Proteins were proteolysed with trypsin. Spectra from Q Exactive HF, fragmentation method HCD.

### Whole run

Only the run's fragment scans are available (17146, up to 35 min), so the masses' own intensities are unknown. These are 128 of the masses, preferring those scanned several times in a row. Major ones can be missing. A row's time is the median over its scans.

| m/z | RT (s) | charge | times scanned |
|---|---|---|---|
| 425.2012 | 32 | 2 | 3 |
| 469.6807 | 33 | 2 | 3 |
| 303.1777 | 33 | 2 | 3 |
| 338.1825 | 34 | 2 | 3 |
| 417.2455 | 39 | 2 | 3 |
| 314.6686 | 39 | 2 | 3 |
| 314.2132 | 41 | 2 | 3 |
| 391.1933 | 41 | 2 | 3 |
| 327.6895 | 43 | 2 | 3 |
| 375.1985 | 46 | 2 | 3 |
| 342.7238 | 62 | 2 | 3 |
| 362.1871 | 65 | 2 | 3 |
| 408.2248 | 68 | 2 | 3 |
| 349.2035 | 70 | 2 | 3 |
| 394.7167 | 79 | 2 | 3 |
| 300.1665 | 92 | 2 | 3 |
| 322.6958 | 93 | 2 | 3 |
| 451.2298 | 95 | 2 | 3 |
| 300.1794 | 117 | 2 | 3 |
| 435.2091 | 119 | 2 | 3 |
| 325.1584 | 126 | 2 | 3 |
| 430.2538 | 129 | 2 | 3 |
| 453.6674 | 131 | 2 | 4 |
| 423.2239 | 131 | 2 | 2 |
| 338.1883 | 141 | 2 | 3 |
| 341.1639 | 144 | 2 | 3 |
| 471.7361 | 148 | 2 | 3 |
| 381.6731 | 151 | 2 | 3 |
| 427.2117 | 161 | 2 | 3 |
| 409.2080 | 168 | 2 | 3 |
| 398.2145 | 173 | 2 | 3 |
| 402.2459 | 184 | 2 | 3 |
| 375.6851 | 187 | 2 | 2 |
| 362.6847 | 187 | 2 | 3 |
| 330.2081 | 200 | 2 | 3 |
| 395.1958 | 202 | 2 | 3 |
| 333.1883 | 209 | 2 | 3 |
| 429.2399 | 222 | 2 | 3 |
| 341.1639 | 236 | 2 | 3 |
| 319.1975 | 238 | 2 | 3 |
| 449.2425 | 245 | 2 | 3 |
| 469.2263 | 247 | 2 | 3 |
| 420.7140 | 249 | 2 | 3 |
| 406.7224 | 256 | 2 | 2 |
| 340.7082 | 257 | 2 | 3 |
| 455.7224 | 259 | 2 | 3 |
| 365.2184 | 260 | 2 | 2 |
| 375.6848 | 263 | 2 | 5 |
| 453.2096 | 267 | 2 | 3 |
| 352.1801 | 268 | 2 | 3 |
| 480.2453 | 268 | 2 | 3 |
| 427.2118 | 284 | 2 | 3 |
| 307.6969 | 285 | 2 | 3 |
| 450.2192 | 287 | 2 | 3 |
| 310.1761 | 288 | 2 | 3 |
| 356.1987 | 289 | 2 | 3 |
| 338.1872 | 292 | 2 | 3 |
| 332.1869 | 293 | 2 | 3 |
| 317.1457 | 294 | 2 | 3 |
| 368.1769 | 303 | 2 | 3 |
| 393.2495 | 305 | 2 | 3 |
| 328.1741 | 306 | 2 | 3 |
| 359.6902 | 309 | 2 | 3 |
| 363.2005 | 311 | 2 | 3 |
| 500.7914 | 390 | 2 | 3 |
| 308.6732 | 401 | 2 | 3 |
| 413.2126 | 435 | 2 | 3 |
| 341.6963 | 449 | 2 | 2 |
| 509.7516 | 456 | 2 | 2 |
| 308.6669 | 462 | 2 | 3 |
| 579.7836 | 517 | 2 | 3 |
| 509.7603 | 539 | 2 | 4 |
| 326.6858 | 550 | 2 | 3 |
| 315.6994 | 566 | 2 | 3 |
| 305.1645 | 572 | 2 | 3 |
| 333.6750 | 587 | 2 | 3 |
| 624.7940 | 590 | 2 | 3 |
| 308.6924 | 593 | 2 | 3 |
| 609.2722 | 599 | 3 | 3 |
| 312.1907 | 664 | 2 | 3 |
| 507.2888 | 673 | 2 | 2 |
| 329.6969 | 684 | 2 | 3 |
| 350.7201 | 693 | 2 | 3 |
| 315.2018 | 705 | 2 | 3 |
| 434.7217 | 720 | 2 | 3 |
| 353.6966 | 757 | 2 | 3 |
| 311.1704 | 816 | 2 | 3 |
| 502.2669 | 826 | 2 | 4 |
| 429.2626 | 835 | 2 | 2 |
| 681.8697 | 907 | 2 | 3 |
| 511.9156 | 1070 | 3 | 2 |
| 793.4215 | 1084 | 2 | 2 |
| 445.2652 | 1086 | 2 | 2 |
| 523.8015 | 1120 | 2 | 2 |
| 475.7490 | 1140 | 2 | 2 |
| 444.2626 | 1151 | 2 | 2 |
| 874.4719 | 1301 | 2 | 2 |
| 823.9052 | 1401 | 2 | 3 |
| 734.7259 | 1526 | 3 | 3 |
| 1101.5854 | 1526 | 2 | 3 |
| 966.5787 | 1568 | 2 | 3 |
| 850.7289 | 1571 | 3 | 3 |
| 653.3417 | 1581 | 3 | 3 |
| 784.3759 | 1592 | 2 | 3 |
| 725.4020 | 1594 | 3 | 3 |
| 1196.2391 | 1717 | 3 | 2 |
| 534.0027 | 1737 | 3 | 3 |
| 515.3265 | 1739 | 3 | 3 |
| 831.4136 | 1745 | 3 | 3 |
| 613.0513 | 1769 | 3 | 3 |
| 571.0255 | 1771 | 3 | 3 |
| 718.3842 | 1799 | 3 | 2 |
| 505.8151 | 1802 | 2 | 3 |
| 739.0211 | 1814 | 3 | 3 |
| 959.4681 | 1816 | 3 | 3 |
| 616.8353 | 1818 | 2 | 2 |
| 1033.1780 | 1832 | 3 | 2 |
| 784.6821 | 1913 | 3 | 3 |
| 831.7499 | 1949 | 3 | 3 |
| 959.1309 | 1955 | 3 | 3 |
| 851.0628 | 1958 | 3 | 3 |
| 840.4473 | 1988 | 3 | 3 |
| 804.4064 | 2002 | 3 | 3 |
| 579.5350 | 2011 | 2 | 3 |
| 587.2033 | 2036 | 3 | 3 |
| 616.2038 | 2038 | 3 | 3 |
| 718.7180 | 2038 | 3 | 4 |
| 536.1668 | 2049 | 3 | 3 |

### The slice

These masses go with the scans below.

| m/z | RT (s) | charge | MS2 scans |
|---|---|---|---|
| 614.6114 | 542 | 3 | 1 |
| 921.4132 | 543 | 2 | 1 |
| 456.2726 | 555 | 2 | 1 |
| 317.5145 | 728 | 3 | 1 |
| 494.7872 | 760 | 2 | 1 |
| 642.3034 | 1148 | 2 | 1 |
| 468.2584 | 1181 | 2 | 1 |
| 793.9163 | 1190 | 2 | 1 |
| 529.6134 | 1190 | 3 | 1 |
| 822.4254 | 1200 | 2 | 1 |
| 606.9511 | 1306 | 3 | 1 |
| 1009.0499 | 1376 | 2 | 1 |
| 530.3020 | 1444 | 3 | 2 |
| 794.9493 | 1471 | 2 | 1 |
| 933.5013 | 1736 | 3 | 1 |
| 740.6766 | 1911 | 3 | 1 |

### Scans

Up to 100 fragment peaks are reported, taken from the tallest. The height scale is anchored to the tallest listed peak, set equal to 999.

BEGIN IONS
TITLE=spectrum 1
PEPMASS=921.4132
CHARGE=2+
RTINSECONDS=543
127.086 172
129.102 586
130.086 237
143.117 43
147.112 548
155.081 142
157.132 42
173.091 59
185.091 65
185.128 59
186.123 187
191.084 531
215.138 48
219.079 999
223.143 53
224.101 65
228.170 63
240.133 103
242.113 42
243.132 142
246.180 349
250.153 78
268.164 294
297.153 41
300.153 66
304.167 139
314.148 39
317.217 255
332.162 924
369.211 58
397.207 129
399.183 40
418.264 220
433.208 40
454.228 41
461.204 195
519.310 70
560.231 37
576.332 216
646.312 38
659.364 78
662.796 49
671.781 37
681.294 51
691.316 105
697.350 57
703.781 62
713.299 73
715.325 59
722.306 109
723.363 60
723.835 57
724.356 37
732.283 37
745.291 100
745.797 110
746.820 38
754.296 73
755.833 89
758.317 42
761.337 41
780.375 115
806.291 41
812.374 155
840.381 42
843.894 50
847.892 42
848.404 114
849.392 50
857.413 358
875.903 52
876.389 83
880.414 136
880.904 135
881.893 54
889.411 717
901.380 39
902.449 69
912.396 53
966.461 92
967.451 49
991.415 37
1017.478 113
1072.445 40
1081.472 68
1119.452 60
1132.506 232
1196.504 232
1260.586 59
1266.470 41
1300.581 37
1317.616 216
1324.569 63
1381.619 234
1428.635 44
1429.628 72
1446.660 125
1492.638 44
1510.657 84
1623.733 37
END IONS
Possible identities:
1. M[+15.9949]ALEGKDDNEM[+15.9949]GTTAVK 0.99
Marked peaks:
* 147.112 = y1
* 246.180 = y2
* 317.217 = y3
* 418.264 = y4
* 519.310 = y5
* 576.332 = y6
* 723.363 = y7
* 1081.472 = y10
* 1196.504 = y11
* 662.796 = y12++
* 1381.619 = y13
* 691.316 = y13++
* 1510.657 = y14
* 755.833 = y14++
* 1623.733 = y15
* 812.374 = y15++
* 847.892 = y16++
* 219.079 = b2
* 332.162 = b3
* 461.204 = b4
* 1119.452 = b10
* 560.231 = b10++
* 129.102 = y1-H2O
* 130.086 = y1-NH3
* 228.170 = y2-H2O
* 659.364 = y7-CH4SO
* 902.449 = y9-CH4SO
* 1017.478 = y10-CH4SO
* 1132.506 = y11-CH4SO
* 1317.616 = y13-CH4SO
* 1446.660 = y14-CH4SO
* 1492.638 = y14-H2O
* 723.835 = y14-CH4SO++
* 780.375 = y15-CH4SO++
* 155.081 = b2-CH4SO
* 268.164 = b3-CH4SO
* 314.148 = b3-H2O
* 397.207 = b4-CH4SO
* 454.228 = b5-CH4SO
* 697.350 = b7-CH4SO
* 703.781 = b13-H2O++
* 754.296 = b14-H2O++
* 191.084 = a2
* 304.167 = a3
* 433.208 = a4
* 889.411 = p-CH4SO++
* 157.132 = internal AL-CO
* 173.091 = internal TA
* 185.128 = internal AL
* 186.123 = internal GK
* 215.138 = internal LE-CO
* 243.132 = internal LE
* 300.153 = internal LEG

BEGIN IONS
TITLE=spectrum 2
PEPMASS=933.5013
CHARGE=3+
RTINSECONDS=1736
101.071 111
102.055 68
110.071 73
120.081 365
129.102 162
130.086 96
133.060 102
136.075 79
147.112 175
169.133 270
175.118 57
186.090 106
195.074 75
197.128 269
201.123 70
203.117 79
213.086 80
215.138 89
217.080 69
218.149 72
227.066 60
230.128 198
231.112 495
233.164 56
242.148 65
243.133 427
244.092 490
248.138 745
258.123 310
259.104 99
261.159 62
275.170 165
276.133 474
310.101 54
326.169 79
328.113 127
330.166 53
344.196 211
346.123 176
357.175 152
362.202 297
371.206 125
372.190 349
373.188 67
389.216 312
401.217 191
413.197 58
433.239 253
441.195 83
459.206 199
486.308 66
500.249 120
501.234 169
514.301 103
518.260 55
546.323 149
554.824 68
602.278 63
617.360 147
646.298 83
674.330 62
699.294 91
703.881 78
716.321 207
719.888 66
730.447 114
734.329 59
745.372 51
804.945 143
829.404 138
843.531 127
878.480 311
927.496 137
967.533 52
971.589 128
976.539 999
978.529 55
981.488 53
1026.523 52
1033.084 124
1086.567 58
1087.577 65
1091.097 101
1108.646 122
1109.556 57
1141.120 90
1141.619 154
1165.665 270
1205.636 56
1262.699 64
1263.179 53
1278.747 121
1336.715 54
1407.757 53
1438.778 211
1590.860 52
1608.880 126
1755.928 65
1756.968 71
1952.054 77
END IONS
Possible identities:
1. QFLETDIPVFGIC[+57.0215]LGHQLLALASGAK 0.99
Marked peaks:
* 147.112 = y1
* 218.149 = y2
* 275.170 = y3
* 362.202 = y4
* 433.239 = y5
* 546.323 = y6
* 617.360 = y7
* 730.447 = y8
* 843.531 = y9
* 971.589 = y10
* 1108.646 = y11
* 554.824 = y11++
* 1165.665 = y12
* 1278.747 = y13
* 1438.778 = y14
* 719.888 = y14++
* 1608.880 = y16
* 804.945 = y16++
* 878.480 = y17++
* 1952.054 = y19
* 976.539 = y19++
* 1033.084 = y20++
* 1141.120 = y22++
* 1205.636 = y23++
* 276.133 = b2
* 389.216 = b3
* 518.260 = b4
* 734.329 = b6
* 129.102 = y1-H2O
* 130.086 = y1-NH3
* 201.123 = y2-NH3
* 344.196 = y4-H2O
* 1590.860 = y16-H2O
* 967.533 = y19-H2O++
* 258.123 = b2-H2O
* 259.104 = b2-NH3
* 371.206 = b3-H2O
* 372.190 = b3-NH3
* 500.249 = b4-H2O
* 501.234 = b4-NH3
* 602.278 = b5-NH3
* 716.321 = b6-H2O
* 829.404 = b7-H2O
* 101.071 = a1
* 248.138 = a2
* 927.496 = p-H2O+++
* 169.133 = internal PV-CO
* 197.128 = internal PV
* 215.138 = internal LE-CO
* 217.080 = internal TD
* 233.164 = internal FL-CO
* 242.148 = internal QL
* 243.133 = internal LE
* 261.159 = internal FL
* 326.169 = internal DIP
* 328.113 = internal ETD-H2O
* 330.166 = internal TDI
* 346.123 = internal ETD
* 401.217 = internal PVFG
* 459.206 = internal LETD
* 514.301 = internal PVFGI
* 674.330 = internal PVFGIC[+57.0215]
* 102.055 = immonium E
* 110.071 = immonium H
* 120.081 = immonium F
* 1141.619 = y22++ 13C

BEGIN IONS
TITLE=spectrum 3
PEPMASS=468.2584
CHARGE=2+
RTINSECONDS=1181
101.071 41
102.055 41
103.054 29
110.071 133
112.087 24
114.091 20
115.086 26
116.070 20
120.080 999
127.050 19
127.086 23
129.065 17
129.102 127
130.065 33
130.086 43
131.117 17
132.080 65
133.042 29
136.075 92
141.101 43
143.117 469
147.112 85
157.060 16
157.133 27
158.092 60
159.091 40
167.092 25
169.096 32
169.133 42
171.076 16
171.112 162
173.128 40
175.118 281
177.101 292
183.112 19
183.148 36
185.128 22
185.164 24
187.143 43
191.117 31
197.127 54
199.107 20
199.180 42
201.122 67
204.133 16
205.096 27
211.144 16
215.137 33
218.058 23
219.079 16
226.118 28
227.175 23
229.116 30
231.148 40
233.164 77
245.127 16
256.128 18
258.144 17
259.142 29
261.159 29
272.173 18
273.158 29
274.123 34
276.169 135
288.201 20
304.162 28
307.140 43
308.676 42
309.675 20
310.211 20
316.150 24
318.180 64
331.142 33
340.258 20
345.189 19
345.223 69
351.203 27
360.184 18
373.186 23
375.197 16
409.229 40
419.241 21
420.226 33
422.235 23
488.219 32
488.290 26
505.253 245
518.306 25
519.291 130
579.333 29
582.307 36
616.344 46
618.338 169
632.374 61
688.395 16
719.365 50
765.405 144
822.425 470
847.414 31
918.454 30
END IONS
Possible identities:
1. IGFLC[+57.0215]GIR 0.99
Marked peaks:
* 175.118 = y1
* 288.201 = y2
* 345.223 = y3
* 505.253 = y4
* 618.338 = y5
* 309.675 = y5++
* 765.405 = y6
* 822.425 = y7
* 171.112 = b2
* 318.180 = b3
* 158.092 = y1-NH3
* 143.117 = a2
* 177.101 = internal GF-CO
* 205.096 = internal GF
* 218.058 = internal C[+57.0215]G
* 233.164 = internal FL-CO
* 261.159 = internal FL
* 274.123 = internal LC[+57.0215]
* 331.142 = internal LC[+57.0215]G
* 112.087 = immonium R-NH3
* 120.080 = immonium F
* 133.042 = immonium C(cam)

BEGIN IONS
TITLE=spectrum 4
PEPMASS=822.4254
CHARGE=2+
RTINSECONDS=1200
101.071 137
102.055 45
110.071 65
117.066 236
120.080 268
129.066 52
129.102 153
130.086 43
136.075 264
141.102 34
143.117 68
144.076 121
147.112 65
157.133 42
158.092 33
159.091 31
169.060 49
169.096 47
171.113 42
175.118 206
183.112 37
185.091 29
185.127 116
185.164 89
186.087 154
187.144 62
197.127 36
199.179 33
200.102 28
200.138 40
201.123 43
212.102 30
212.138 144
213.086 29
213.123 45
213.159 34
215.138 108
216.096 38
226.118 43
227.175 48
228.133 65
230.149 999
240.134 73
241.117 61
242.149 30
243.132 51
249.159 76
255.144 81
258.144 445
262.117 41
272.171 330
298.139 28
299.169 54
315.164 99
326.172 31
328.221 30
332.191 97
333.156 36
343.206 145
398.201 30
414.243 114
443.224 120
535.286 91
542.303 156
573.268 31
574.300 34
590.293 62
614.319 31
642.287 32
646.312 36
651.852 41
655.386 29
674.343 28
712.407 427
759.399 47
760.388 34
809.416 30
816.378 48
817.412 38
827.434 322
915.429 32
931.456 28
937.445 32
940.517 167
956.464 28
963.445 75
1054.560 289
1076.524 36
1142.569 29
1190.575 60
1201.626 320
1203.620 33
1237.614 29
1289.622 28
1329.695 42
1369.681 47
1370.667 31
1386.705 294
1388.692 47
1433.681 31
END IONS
Possible identities:
1. [+57.0215]-SLGQFNLDGIQAAPR 0.55
Marked peaks:
* 175.118 = y1
* 272.171 = y2
* 343.206 = y3
* 414.243 = y4
* 542.303 = y5
* 655.386 = y6
* 712.407 = y7
* 827.434 = y8
* 940.517 = y9
* 1054.560 = y10
* 1201.626 = y11
* 1329.695 = y12
* 1386.705 = y13
* 258.144 = b2
* 315.164 = b3
* 443.224 = b4
* 590.293 = b5
* 817.412 = b7
* 158.092 = y1-NH3
* 255.144 = y2-NH3
* 809.416 = y8-H2O
* 1369.681 = y13-NH3
* 240.134 = b2-H2O
* 573.268 = b5-NH3
* 117.066 = a1
* 230.149 = a2
* 141.102 = internal AP-CO
* 143.117 = internal LG-CO
* 169.096 = internal AP
* 171.113 = internal LG
* 186.087 = internal GQ
* 200.102 = internal QA
* 200.138 = internal NL-CO
* 228.133 = internal NL
* 242.149 = internal IQ
* 262.117 = internal FN
* 299.169 = internal LGQ
* 333.156 = internal GQF
* 101.071 = immonium Q
* 120.080 = immonium F

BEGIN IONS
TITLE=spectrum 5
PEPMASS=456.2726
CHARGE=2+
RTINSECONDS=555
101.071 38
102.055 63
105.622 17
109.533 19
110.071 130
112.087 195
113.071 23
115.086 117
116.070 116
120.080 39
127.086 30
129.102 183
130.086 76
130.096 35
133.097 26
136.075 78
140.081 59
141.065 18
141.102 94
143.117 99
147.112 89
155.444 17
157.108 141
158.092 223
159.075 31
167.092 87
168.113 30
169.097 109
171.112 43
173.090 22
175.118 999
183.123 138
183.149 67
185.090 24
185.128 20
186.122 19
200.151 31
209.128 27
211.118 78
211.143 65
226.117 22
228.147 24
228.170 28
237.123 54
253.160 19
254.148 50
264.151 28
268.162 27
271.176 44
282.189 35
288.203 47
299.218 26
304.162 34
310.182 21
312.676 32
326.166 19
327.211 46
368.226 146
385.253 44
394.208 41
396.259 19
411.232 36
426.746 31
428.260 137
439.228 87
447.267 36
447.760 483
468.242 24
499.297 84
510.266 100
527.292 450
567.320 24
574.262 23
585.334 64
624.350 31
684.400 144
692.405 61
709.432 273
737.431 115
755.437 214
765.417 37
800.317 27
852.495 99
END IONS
Possible identities:
1. RAVEAPLR 0.99
Marked peaks:
* 175.118 = y1
* 288.203 = y2
* 385.253 = y3
* 585.334 = y5
* 684.400 = y6
* 755.437 = y7
* 228.147 = b2
* 327.211 = b3
* 527.292 = b5
* 264.151 = b5++
* 624.350 = b6
* 312.676 = b6++
* 737.431 = b7
* 157.108 = y1-H2O
* 158.092 = y1-NH3
* 271.176 = y2-NH3
* 368.226 = y3-NH3
* 567.320 = y5-H2O
* 211.118 = b2-NH3
* 310.182 = b3-NH3
* 439.228 = b4-NH3
* 510.266 = b5-NH3
* 304.162 = b6-NH3++
* 200.151 = a2
* 299.218 = a3
* 499.297 = a5
* 709.432 = a7
* 447.267 = p-H2O++
* 447.760 = p-NH3++
* 141.102 = internal AP-CO
* 143.117 = internal AV-CO
* 169.097 = internal AP
* 171.112 = internal AV
* 183.149 = internal PL-CO
* 211.143 = internal PL
* 102.055 = immonium E
* 112.087 = immonium R-NH3

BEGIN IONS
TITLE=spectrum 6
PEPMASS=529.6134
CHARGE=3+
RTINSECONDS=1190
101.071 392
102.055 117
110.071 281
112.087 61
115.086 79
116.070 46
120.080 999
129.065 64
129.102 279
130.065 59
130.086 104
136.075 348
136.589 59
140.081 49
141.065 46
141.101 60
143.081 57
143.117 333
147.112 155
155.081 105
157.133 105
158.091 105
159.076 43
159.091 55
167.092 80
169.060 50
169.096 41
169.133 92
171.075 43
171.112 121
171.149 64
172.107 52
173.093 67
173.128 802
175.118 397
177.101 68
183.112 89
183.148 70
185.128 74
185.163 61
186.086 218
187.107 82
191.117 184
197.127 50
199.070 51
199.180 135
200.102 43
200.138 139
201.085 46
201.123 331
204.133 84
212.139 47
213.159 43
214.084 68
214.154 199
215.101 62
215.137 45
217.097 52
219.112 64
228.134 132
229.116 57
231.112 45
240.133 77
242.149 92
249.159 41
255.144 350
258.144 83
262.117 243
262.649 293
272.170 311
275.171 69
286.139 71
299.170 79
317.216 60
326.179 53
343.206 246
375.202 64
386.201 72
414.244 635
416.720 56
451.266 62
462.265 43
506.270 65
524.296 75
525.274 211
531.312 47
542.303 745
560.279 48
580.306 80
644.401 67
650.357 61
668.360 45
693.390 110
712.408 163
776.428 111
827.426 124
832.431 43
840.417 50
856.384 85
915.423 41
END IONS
Possible identities:
1. SLGQFNLDGIQAAPR 0.99
Marked peaks:
* 175.118 = y1
* 272.170 = y2
* 136.589 = y2++
* 343.206 = y3
* 172.107 = y3++
* 414.244 = y4
* 542.303 = y5
* 712.408 = y7
* 827.426 = y8
* 201.123 = b2
* 258.144 = b3
* 386.201 = b4
* 158.091 = y1-NH3
* 255.144 = y2-NH3
* 326.179 = y3-NH3
* 525.274 = y5-NH3
* 183.112 = b2-H2O
* 240.133 = b3-H2O
* 915.423 = b9-NH3
* 173.128 = a2
* 115.086 = internal AA-CO
* 141.101 = internal AP-CO
* 143.081 = internal AA
* 143.117 = internal LG-CO
* 169.096 = internal AP
* 171.112 = internal LG
* 186.086 = internal GQ
* 200.102 = internal QA
* 200.138 = internal NL-CO
* 214.154 = internal IQ-CO
* 228.134 = internal NL
* 229.116 = internal LD
* 242.149 = internal IQ
* 262.117 = internal FN
* 286.139 = internal LDG
* 299.170 = internal LGQ
* 375.202 = internal FNL
* 101.071 = immonium Q
* 112.087 = immonium R-NH3
* 120.080 = immonium F

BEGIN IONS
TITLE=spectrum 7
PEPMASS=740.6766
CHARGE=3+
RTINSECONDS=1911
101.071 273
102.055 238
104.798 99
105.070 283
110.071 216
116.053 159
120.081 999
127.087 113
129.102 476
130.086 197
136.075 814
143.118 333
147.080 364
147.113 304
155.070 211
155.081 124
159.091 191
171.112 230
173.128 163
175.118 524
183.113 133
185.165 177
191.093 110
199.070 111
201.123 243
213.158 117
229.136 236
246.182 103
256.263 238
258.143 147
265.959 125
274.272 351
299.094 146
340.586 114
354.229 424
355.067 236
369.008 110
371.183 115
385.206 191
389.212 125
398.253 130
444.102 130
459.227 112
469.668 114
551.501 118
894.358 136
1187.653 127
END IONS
Possible identities: unknown

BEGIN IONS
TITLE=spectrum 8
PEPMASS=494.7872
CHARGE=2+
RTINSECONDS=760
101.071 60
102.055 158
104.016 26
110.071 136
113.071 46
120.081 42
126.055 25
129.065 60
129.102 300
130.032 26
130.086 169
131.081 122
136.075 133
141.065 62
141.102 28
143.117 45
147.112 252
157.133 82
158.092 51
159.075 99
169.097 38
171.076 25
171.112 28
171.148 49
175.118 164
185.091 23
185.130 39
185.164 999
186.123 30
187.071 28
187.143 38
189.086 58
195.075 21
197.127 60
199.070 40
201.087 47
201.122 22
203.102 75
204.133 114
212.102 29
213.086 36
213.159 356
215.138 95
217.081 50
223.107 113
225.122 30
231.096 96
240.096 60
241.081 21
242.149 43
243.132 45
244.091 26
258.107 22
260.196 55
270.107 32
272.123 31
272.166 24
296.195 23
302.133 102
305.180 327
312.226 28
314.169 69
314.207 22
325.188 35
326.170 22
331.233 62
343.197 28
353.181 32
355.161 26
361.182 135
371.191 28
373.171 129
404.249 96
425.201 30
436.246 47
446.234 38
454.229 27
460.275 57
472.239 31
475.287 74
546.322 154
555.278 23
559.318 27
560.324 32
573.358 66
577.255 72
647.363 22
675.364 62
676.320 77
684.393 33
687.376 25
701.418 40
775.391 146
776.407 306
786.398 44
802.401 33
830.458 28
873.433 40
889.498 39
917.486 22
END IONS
Possible identities:
1. VLTEAAVTGK 0.99
Marked peaks:
* 147.112 = y1
* 204.133 = y2
* 305.180 = y3
* 404.249 = y4
* 475.287 = y5
* 546.322 = y6
* 675.364 = y7
* 776.407 = y8
* 889.498 = y9
* 213.159 = b2
* 314.207 = b3
* 684.393 = b7
* 129.102 = y1-H2O
* 130.086 = y1-NH3
* 186.123 = y2-H2O
* 436.246 = y9-H2O++
* 296.195 = b3-H2O
* 185.164 = a2
* 242.149 = internal AAV
* 272.123 = internal EAA
* 302.133 = internal TEA
* 343.197 = internal AAVT
* 371.191 = internal EAAV
* 373.171 = internal TEAA
* 102.055 = immonium E

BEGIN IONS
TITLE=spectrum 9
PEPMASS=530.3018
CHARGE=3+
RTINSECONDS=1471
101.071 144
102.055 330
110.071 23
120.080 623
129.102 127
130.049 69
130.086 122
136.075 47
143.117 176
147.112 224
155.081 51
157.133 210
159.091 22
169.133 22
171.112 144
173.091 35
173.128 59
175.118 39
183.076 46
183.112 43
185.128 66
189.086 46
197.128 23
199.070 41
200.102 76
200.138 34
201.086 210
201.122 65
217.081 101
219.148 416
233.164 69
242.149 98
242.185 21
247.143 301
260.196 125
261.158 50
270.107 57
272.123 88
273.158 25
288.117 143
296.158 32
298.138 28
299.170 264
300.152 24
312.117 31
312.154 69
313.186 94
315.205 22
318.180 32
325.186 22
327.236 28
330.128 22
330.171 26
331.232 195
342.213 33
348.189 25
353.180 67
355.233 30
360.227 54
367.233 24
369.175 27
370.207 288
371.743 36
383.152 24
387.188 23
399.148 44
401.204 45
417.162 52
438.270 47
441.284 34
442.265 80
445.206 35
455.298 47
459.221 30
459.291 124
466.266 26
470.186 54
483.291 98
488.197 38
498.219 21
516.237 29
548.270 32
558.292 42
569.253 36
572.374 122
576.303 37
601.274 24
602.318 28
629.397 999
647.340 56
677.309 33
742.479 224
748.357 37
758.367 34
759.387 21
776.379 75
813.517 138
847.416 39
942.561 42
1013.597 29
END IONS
Possible identities:
1. VFLSEAEAIGLQALK 0.99
Marked peaks:
* 147.112 = y1
* 260.196 = y2
* 331.232 = y3
* 459.291 = y4
* 572.374 = y5
* 629.397 = y6
* 315.205 = y6++
* 742.479 = y7
* 371.743 = y7++
* 813.517 = y8
* 942.561 = y9
* 1013.597 = y10
* 247.143 = b2
* 360.227 = b3
* 576.303 = b5
* 647.340 = b6
* 776.379 = b7
* 847.416 = b8
* 129.102 = y1-H2O
* 130.086 = y1-NH3
* 242.185 = y2-H2O
* 442.265 = y4-NH3
* 342.213 = b3-H2O
* 558.292 = b5-H2O
* 758.367 = b7-H2O
* 219.148 = a2
* 143.117 = internal IG-CO
* 157.133 = internal AI-CO
* 171.112 = internal IG
* 173.091 = internal EA-CO
* 173.128 = internal LS-CO
* 183.076 = internal EA-H2O
* 183.112 = internal LS-H2O
* 185.128 = internal AI
* 189.086 = internal SE-CO
* 199.070 = internal SE-H2O
* 200.102 = internal QA
* 201.086 = internal EA
* 201.122 = internal LS
* 217.081 = internal SE
* 233.164 = internal FL-CO
* 242.149 = internal LQ
* 261.158 = internal FL
* 270.107 = internal SEA-H2O
* 272.123 = internal AEA
* 288.117 = internal SEA
* 299.170 = internal GLQ
* 312.117 = internal EAE-H2O
* 313.186 = internal LQA
* 330.128 = internal EAE
* 348.189 = internal FLS
* 355.233 = internal AIGL
* 370.207 = internal GLQA
* 401.204 = internal LSEA
* 417.162 = internal SEAE
* 101.071 = immonium Q
* 102.055 = immonium E
* 120.080 = immonium F

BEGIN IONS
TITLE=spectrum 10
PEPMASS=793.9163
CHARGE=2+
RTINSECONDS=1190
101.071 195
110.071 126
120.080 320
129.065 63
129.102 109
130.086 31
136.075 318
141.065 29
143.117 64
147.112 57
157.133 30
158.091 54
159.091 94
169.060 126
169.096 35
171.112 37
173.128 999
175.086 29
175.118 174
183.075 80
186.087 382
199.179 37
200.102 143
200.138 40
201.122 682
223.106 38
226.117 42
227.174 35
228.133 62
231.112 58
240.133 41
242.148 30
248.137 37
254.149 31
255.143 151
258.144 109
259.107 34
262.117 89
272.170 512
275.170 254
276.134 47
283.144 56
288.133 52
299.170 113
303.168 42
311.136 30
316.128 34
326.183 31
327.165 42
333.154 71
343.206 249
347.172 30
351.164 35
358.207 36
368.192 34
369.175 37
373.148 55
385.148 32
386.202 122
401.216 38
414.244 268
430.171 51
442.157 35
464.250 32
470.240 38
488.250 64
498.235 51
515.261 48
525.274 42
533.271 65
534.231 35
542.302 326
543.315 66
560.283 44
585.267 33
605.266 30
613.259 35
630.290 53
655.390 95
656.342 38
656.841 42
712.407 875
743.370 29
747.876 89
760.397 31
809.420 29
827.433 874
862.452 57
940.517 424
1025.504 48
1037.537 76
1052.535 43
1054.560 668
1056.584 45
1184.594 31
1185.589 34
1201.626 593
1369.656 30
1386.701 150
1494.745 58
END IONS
Same neutral mass as scan 6, at another charge and at about the same time. Shared peaks include that scan's b4, y1, y2, y3, y4, y5, y7 and y8.
Possible identities:
1. SLGQFNLDGIQAAPR 0.99
Marked peaks:
* 175.118 = y1
* 272.170 = y2
* 343.206 = y3
* 414.244 = y4
* 542.302 = y5
* 655.390 = y6
* 712.407 = y7
* 827.433 = y8
* 940.517 = y9
* 1054.560 = y10
* 1201.626 = y11
* 1386.701 = y13
* 201.122 = b2
* 258.144 = b3
* 386.202 = b4
* 533.271 = b5
* 760.397 = b7
* 158.091 = y1-NH3
* 255.143 = y2-NH3
* 326.183 = y3-NH3
* 525.274 = y5-NH3
* 809.420 = y8-H2O
* 1037.537 = y10-NH3
* 1184.594 = y11-NH3
* 656.342 = y12-H2O++
* 240.133 = b3-H2O
* 368.192 = b4-H2O
* 369.175 = b4-NH3
* 515.261 = b5-H2O
* 630.290 = b6-NH3
* 743.370 = b7-NH3
* 173.128 = a2
* 358.207 = a4
* 143.117 = internal LG-CO
* 169.096 = internal AP
* 171.112 = internal LG
* 186.087 = internal GQ
* 200.102 = internal QA
* 200.138 = internal NL-CO
* 228.133 = internal NL
* 242.148 = internal IQ
* 248.137 = internal QF-CO
* 262.117 = internal FN
* 276.134 = internal QF
* 299.170 = internal LGQ
* 333.154 = internal GQF
* 101.071 = immonium Q
* 120.080 = immonium F
* 656.841 = y12-H2O++ 13C
* 1185.589 = y11-NH3 13C

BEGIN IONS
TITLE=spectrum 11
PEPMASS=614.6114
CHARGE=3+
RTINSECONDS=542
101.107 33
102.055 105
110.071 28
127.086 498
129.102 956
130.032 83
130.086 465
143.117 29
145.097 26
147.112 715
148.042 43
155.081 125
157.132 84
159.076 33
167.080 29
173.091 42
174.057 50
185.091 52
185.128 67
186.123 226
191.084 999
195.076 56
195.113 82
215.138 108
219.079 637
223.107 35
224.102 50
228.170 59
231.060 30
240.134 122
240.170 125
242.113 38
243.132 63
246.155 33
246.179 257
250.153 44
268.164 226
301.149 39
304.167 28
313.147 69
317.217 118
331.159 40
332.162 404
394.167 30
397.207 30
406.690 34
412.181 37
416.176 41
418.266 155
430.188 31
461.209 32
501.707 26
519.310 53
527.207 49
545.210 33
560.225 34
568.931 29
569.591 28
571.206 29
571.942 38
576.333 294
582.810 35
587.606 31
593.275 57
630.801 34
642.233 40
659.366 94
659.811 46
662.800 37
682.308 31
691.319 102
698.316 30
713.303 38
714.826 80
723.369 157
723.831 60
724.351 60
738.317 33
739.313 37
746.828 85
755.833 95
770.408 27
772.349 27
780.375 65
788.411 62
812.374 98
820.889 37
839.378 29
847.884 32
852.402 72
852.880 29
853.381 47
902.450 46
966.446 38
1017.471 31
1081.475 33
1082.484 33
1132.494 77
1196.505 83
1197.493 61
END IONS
The same neutral mass as scan 1, in a different charge state and at about the same time. Shared peaks include scan 1's y7, y10, y11, y12++, y13++, y14++, y15++ and y16++.
Possible identities:
1. M[+15.9949]ALEGKDDNEM[+15.9949]GTTAVK 0.99
Marked peaks:
* 147.112 = y1
* 246.179 = y2
* 317.217 = y3
* 418.266 = y4
* 519.310 = y5
* 576.333 = y6
* 723.369 = y7
* 852.402 = y8
* 966.446 = y9
* 1081.475 = y10
* 1196.505 = y11
* 662.800 = y12++
* 691.319 = y13++
* 755.833 = y14++
* 812.374 = y15++
* 847.884 = y16++
* 219.079 = b2
* 332.162 = b3
* 461.209 = b4
* 560.225 = b10++
* 129.102 = y1-H2O
* 130.086 = y1-NH3
* 228.170 = y2-H2O
* 659.366 = y7-CH4SO
* 788.411 = y8-CH4SO
* 902.450 = y9-CH4SO
* 630.801 = y12-CH4SO++
* 682.308 = y13-H2O++
* 723.831 = y14-CH4SO++
* 746.828 = y14-H2O++
* 780.375 = y15-CH4SO++
* 839.378 = y16-NH3++
* 155.081 = b2-CH4SO
* 268.164 = b3-CH4SO
* 397.207 = b4-CH4SO
* 191.084 = a2
* 304.167 = a3
* 593.275 = p-CH4SO+++
* 145.097 = internal TA-CO
* 157.132 = internal AL-CO
* 159.076 = internal GT
* 173.091 = internal TA
* 185.128 = internal AL
* 186.123 = internal GK
* 215.138 = internal LE-CO
* 231.060 = internal DD
* 243.132 = internal LE
* 301.149 = internal GKD
* 331.159 = internal GTTA
* 416.176 = internal GKDD
* 430.188 = internal EGKD
* 101.107 = immonium K
* 102.055 = immonium E
* 1082.484 = y10 13C

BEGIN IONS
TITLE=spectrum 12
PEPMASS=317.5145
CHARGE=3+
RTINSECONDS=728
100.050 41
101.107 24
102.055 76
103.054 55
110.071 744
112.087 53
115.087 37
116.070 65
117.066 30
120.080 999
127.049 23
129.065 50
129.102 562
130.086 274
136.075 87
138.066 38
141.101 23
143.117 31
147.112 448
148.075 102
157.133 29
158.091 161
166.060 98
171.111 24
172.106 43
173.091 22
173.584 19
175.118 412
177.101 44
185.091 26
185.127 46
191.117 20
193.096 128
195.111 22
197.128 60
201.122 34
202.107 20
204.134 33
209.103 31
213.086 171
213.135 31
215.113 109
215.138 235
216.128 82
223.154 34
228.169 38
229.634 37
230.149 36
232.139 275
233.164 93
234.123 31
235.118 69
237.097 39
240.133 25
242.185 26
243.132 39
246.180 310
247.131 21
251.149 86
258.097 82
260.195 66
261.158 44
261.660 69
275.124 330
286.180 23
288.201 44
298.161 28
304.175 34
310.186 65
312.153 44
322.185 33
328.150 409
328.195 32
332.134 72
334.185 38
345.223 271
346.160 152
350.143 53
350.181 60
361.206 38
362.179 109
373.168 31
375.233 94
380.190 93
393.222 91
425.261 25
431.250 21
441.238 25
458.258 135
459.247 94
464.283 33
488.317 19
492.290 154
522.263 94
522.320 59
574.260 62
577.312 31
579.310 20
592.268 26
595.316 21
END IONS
Possible identities:
1. HHALFLGR 0.99
Marked peaks:
* 175.118 = y1
* 232.139 = y2
* 345.223 = y3
* 492.290 = y4
* 275.124 = b2
* 138.066 = b2++
* 346.160 = b3
* 173.584 = b3++
* 459.247 = b4
* 158.091 = y1-NH3
* 215.113 = y2-NH3
* 328.195 = y3-NH3
* 328.150 = b3-H2O
* 441.238 = b4-H2O
* 247.131 = a2
* 431.250 = a4
* 143.117 = internal LG-CO
* 157.133 = internal AL-CO
* 171.111 = internal LG
* 185.127 = internal AL
* 209.103 = internal HA
* 233.164 = internal LF-CO
* 261.158 = internal LF
* 322.185 = internal HAL
* 110.071 = immonium H
* 112.087 = immonium R-NH3
* 120.080 = immonium F

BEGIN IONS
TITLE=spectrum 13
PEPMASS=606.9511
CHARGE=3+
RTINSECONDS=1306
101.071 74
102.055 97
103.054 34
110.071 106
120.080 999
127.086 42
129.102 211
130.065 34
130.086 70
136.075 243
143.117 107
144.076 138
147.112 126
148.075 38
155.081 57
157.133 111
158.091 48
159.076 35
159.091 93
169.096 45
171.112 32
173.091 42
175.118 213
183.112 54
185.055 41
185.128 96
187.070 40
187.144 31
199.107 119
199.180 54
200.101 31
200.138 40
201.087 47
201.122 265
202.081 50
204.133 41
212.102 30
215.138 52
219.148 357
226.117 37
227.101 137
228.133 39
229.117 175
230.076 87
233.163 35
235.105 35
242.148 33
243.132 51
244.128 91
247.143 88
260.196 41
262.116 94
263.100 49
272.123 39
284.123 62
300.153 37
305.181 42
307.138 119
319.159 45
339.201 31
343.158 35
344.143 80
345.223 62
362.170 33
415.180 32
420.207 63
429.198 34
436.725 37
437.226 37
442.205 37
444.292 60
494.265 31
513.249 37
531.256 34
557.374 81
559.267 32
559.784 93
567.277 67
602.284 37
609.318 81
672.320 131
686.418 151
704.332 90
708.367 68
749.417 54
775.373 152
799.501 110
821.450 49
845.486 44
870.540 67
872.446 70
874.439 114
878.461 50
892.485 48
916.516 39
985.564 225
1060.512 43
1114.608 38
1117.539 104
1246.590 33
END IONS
Possible identities:
1. VFDNPEGWVAHFTGDK 0.99
Marked peaks:
* 147.112 = y1
* 319.159 = y3
* 420.207 = y4
* 567.277 = y5
* 704.332 = y6
* 775.373 = y7
* 874.439 = y8
* 1060.512 = y9
* 1117.539 = y10
* 559.267 = y10++
* 1246.590 = y11
* 672.320 = y12++
* 247.143 = b2
* 362.170 = b3
* 129.102 = y1-H2O
* 130.086 = y1-NH3
* 244.128 = y2-H2O
* 219.148 = a2
* 284.123 = internal PEG
* 102.055 = immonium E
* 110.071 = immonium H
* 120.080 = immonium F
* 159.091 = immonium W

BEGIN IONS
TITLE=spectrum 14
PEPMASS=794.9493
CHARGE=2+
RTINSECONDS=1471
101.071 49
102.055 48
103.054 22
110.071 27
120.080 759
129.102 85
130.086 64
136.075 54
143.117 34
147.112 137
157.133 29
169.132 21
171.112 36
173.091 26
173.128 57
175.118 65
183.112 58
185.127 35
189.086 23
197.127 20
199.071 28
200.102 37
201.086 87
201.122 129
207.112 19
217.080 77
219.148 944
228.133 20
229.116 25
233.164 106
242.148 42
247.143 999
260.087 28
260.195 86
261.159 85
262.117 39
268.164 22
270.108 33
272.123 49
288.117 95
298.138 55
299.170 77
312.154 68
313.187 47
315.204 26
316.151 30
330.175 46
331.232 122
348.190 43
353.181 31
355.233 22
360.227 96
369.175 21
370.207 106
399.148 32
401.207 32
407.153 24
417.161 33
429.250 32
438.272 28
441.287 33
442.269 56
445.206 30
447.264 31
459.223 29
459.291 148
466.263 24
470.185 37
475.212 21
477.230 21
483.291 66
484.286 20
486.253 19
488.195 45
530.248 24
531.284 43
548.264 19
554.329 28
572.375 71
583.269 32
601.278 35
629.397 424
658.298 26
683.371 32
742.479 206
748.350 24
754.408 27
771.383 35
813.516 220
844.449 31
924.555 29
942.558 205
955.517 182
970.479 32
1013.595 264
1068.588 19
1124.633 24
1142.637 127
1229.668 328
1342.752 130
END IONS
Same neutral mass as scan 9, at another charge and at about the same time. Recurring here: scan 9's y3, y4, y5, y6, y7, y8, y9 and y10.
Possible identities:
1. VFLSEAEAIGLQALK 0.99
Marked peaks:
* 147.112 = y1
* 260.195 = y2
* 331.232 = y3
* 459.291 = y4
* 572.375 = y5
* 629.397 = y6
* 742.479 = y7
* 813.516 = y8
* 942.558 = y9
* 1013.595 = y10
* 1142.637 = y11
* 1229.668 = y12
* 1342.752 = y13
* 247.143 = b2
* 360.227 = b3
* 129.102 = y1-H2O
* 130.086 = y1-NH3
* 442.269 = y4-NH3
* 924.555 = y9-H2O
* 1124.633 = y11-H2O
* 429.250 = b4-H2O
* 219.148 = a2
* 143.117 = internal IG-CO
* 157.133 = internal AI-CO
* 171.112 = internal IG
* 173.091 = internal EA-CO
* 173.128 = internal LS-CO
* 183.112 = internal LS-H2O
* 185.127 = internal AI
* 189.086 = internal SE-CO
* 199.071 = internal SE-H2O
* 200.102 = internal QA
* 201.086 = internal EA
* 201.122 = internal LS
* 217.080 = internal SE
* 233.164 = internal FL-CO
* 242.148 = internal LQ
* 261.159 = internal FL
* 270.108 = internal SEA-H2O
* 272.123 = internal AEA
* 288.117 = internal SEA
* 299.170 = internal GLQ
* 313.187 = internal LQA
* 348.190 = internal FLS
* 355.233 = internal AIGL
* 370.207 = internal GLQA
* 417.161 = internal SEAE
* 477.230 = internal FLSE
* 101.071 = immonium Q
* 102.055 = immonium E
* 120.080 = immonium F

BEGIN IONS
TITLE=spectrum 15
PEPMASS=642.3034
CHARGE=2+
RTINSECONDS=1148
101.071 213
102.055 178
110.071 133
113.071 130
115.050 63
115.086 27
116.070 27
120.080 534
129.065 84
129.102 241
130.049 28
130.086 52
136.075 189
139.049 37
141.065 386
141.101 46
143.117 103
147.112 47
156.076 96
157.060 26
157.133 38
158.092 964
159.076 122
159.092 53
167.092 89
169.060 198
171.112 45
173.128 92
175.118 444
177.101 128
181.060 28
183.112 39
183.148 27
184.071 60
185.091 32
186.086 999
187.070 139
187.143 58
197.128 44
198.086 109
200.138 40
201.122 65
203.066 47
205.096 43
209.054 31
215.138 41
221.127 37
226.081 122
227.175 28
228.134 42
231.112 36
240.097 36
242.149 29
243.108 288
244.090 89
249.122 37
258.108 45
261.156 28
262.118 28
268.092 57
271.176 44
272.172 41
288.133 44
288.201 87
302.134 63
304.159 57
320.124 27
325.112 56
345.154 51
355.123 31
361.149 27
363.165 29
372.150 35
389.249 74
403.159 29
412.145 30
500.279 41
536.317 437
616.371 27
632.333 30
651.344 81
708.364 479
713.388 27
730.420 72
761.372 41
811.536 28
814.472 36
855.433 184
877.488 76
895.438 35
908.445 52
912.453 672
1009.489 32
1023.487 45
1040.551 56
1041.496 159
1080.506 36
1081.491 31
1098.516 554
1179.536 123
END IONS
Possible identities:
1. NAGEGFGDFTIR 0.99
Marked peaks:
* 175.118 = y1
* 288.201 = y2
* 389.249 = y3
* 536.317 = y4
* 651.344 = y5
* 708.364 = y6
* 855.433 = y7
* 912.453 = y8
* 1041.496 = y9
* 1098.516 = y10
* 186.086 = b2
* 243.108 = b3
* 372.150 = b4
* 271.176 = y2-NH3
* 1023.487 = y9-H2O
* 1080.506 = y10-H2O
* 1081.491 = y10-NH3
* 169.060 = b2-NH3
* 226.081 = b3-NH3
* 355.123 = b4-NH3
* 412.145 = b5-NH3
* 158.092 = a2
* 101.071 = internal AG-CO
* 129.065 = internal AG
* 159.076 = internal GE-CO
* 177.101 = internal GF-CO
* 187.070 = internal GE
* 187.143 = internal TI-CO
* 197.128 = internal TI-H2O
* 205.096 = internal GF
* 215.138 = internal TI
* 221.127 = internal FT-CO
* 231.112 = internal FT-H2O
* 240.097 = internal AGE-H2O
* 244.090 = internal GEG
* 249.122 = internal FT
* 258.108 = internal AGE
* 262.118 = internal GFG
* 320.124 = internal FGD
* 102.055 = immonium E
* 120.080 = immonium F

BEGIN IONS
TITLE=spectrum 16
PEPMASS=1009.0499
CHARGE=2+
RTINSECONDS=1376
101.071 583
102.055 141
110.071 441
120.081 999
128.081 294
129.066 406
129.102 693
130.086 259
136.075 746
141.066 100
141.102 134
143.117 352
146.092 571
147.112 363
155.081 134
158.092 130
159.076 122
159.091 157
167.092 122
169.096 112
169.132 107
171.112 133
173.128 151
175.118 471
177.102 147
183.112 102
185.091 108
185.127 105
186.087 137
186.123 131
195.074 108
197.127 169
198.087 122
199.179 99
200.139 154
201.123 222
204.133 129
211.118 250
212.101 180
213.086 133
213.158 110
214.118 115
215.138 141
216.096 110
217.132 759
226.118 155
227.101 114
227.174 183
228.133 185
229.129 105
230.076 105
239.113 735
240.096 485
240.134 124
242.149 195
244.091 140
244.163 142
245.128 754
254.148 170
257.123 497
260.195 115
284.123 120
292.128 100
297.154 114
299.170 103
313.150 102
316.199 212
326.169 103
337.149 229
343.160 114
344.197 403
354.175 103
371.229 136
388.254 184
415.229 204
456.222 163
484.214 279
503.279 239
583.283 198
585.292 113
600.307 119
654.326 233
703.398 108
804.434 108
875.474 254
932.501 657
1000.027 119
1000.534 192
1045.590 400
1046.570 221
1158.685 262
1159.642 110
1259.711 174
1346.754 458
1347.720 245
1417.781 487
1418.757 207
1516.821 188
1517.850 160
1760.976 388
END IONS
Possible identities:
1. QQPFVASTLLGATTVDQLK 0.60
2. QQPFVASTLLGATSVEQLK 0.40
Different peptides fit this precursor.
Marked peaks, assuming the first:
* 147.112 = y1
* 260.195 = y2
* 388.254 = y3
* 503.279 = y4
* 703.398 = y6
* 804.434 = y7
* 875.474 = y8
* 932.501 = y9
* 1045.590 = y10
* 1158.685 = y11
* 1259.711 = y12
* 1346.754 = y13
* 1417.781 = y14
* 1516.821 = y15
* 1760.976 = y17
* 257.123 = b2
* 354.175 = b3
* 600.307 = b5
* 129.102 = y1-H2O
* 130.086 = y1-NH3
* 371.229 = y3-NH3
* 239.113 = b2-H2O
* 240.096 = b2-NH3
* 337.149 = b3-NH3
* 484.214 = b4-NH3
* 583.283 = b5-NH3
* 654.326 = b6-NH3
* 101.071 = a1
* 229.129 = a2
* 1000.027 = p-H2O++
* 1000.534 = p-NH3++
* 242.149 = internal LGA
* 343.160 = internal VDQ
* 344.197 = internal PFV
* 415.229 = internal PFVA
* 120.081 = immonium F

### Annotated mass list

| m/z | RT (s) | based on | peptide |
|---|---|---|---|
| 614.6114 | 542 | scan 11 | M[+15.9949]ALEGKDDNEM[+15.9949]GTTAVK |
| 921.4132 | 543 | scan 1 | M[+15.9949]ALEGKDDNEM[+15.9949]GTTAVK |
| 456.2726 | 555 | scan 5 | RAVEAPLR |
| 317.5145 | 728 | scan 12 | HHALFLGR |
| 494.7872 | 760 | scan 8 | VLTEAAVTGK |
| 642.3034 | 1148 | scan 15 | NAGEGFGDFTIR |
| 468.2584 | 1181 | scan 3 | IGFLC[+57.0215]GIR |
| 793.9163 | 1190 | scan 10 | SLGQFNLDGIQAAPR |
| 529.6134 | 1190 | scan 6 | SLGQFNLDGIQAAPR |
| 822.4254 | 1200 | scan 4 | [+57.0215]-SLGQFNLDGIQAAPR (uncertain) |
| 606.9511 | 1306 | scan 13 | VFDNPEGWVAHFTGDK |
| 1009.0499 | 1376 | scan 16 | QQPFVASTLLGATTVDQLK (uncertain) |
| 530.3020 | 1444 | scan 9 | VFLSEAEAIGLQALK |
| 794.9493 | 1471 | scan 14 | VFLSEAEAIGLQALK |
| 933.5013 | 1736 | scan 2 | QFLETDIPVFGIC[+57.0215]LGHQLLALASGAK |
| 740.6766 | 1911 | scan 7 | unknown |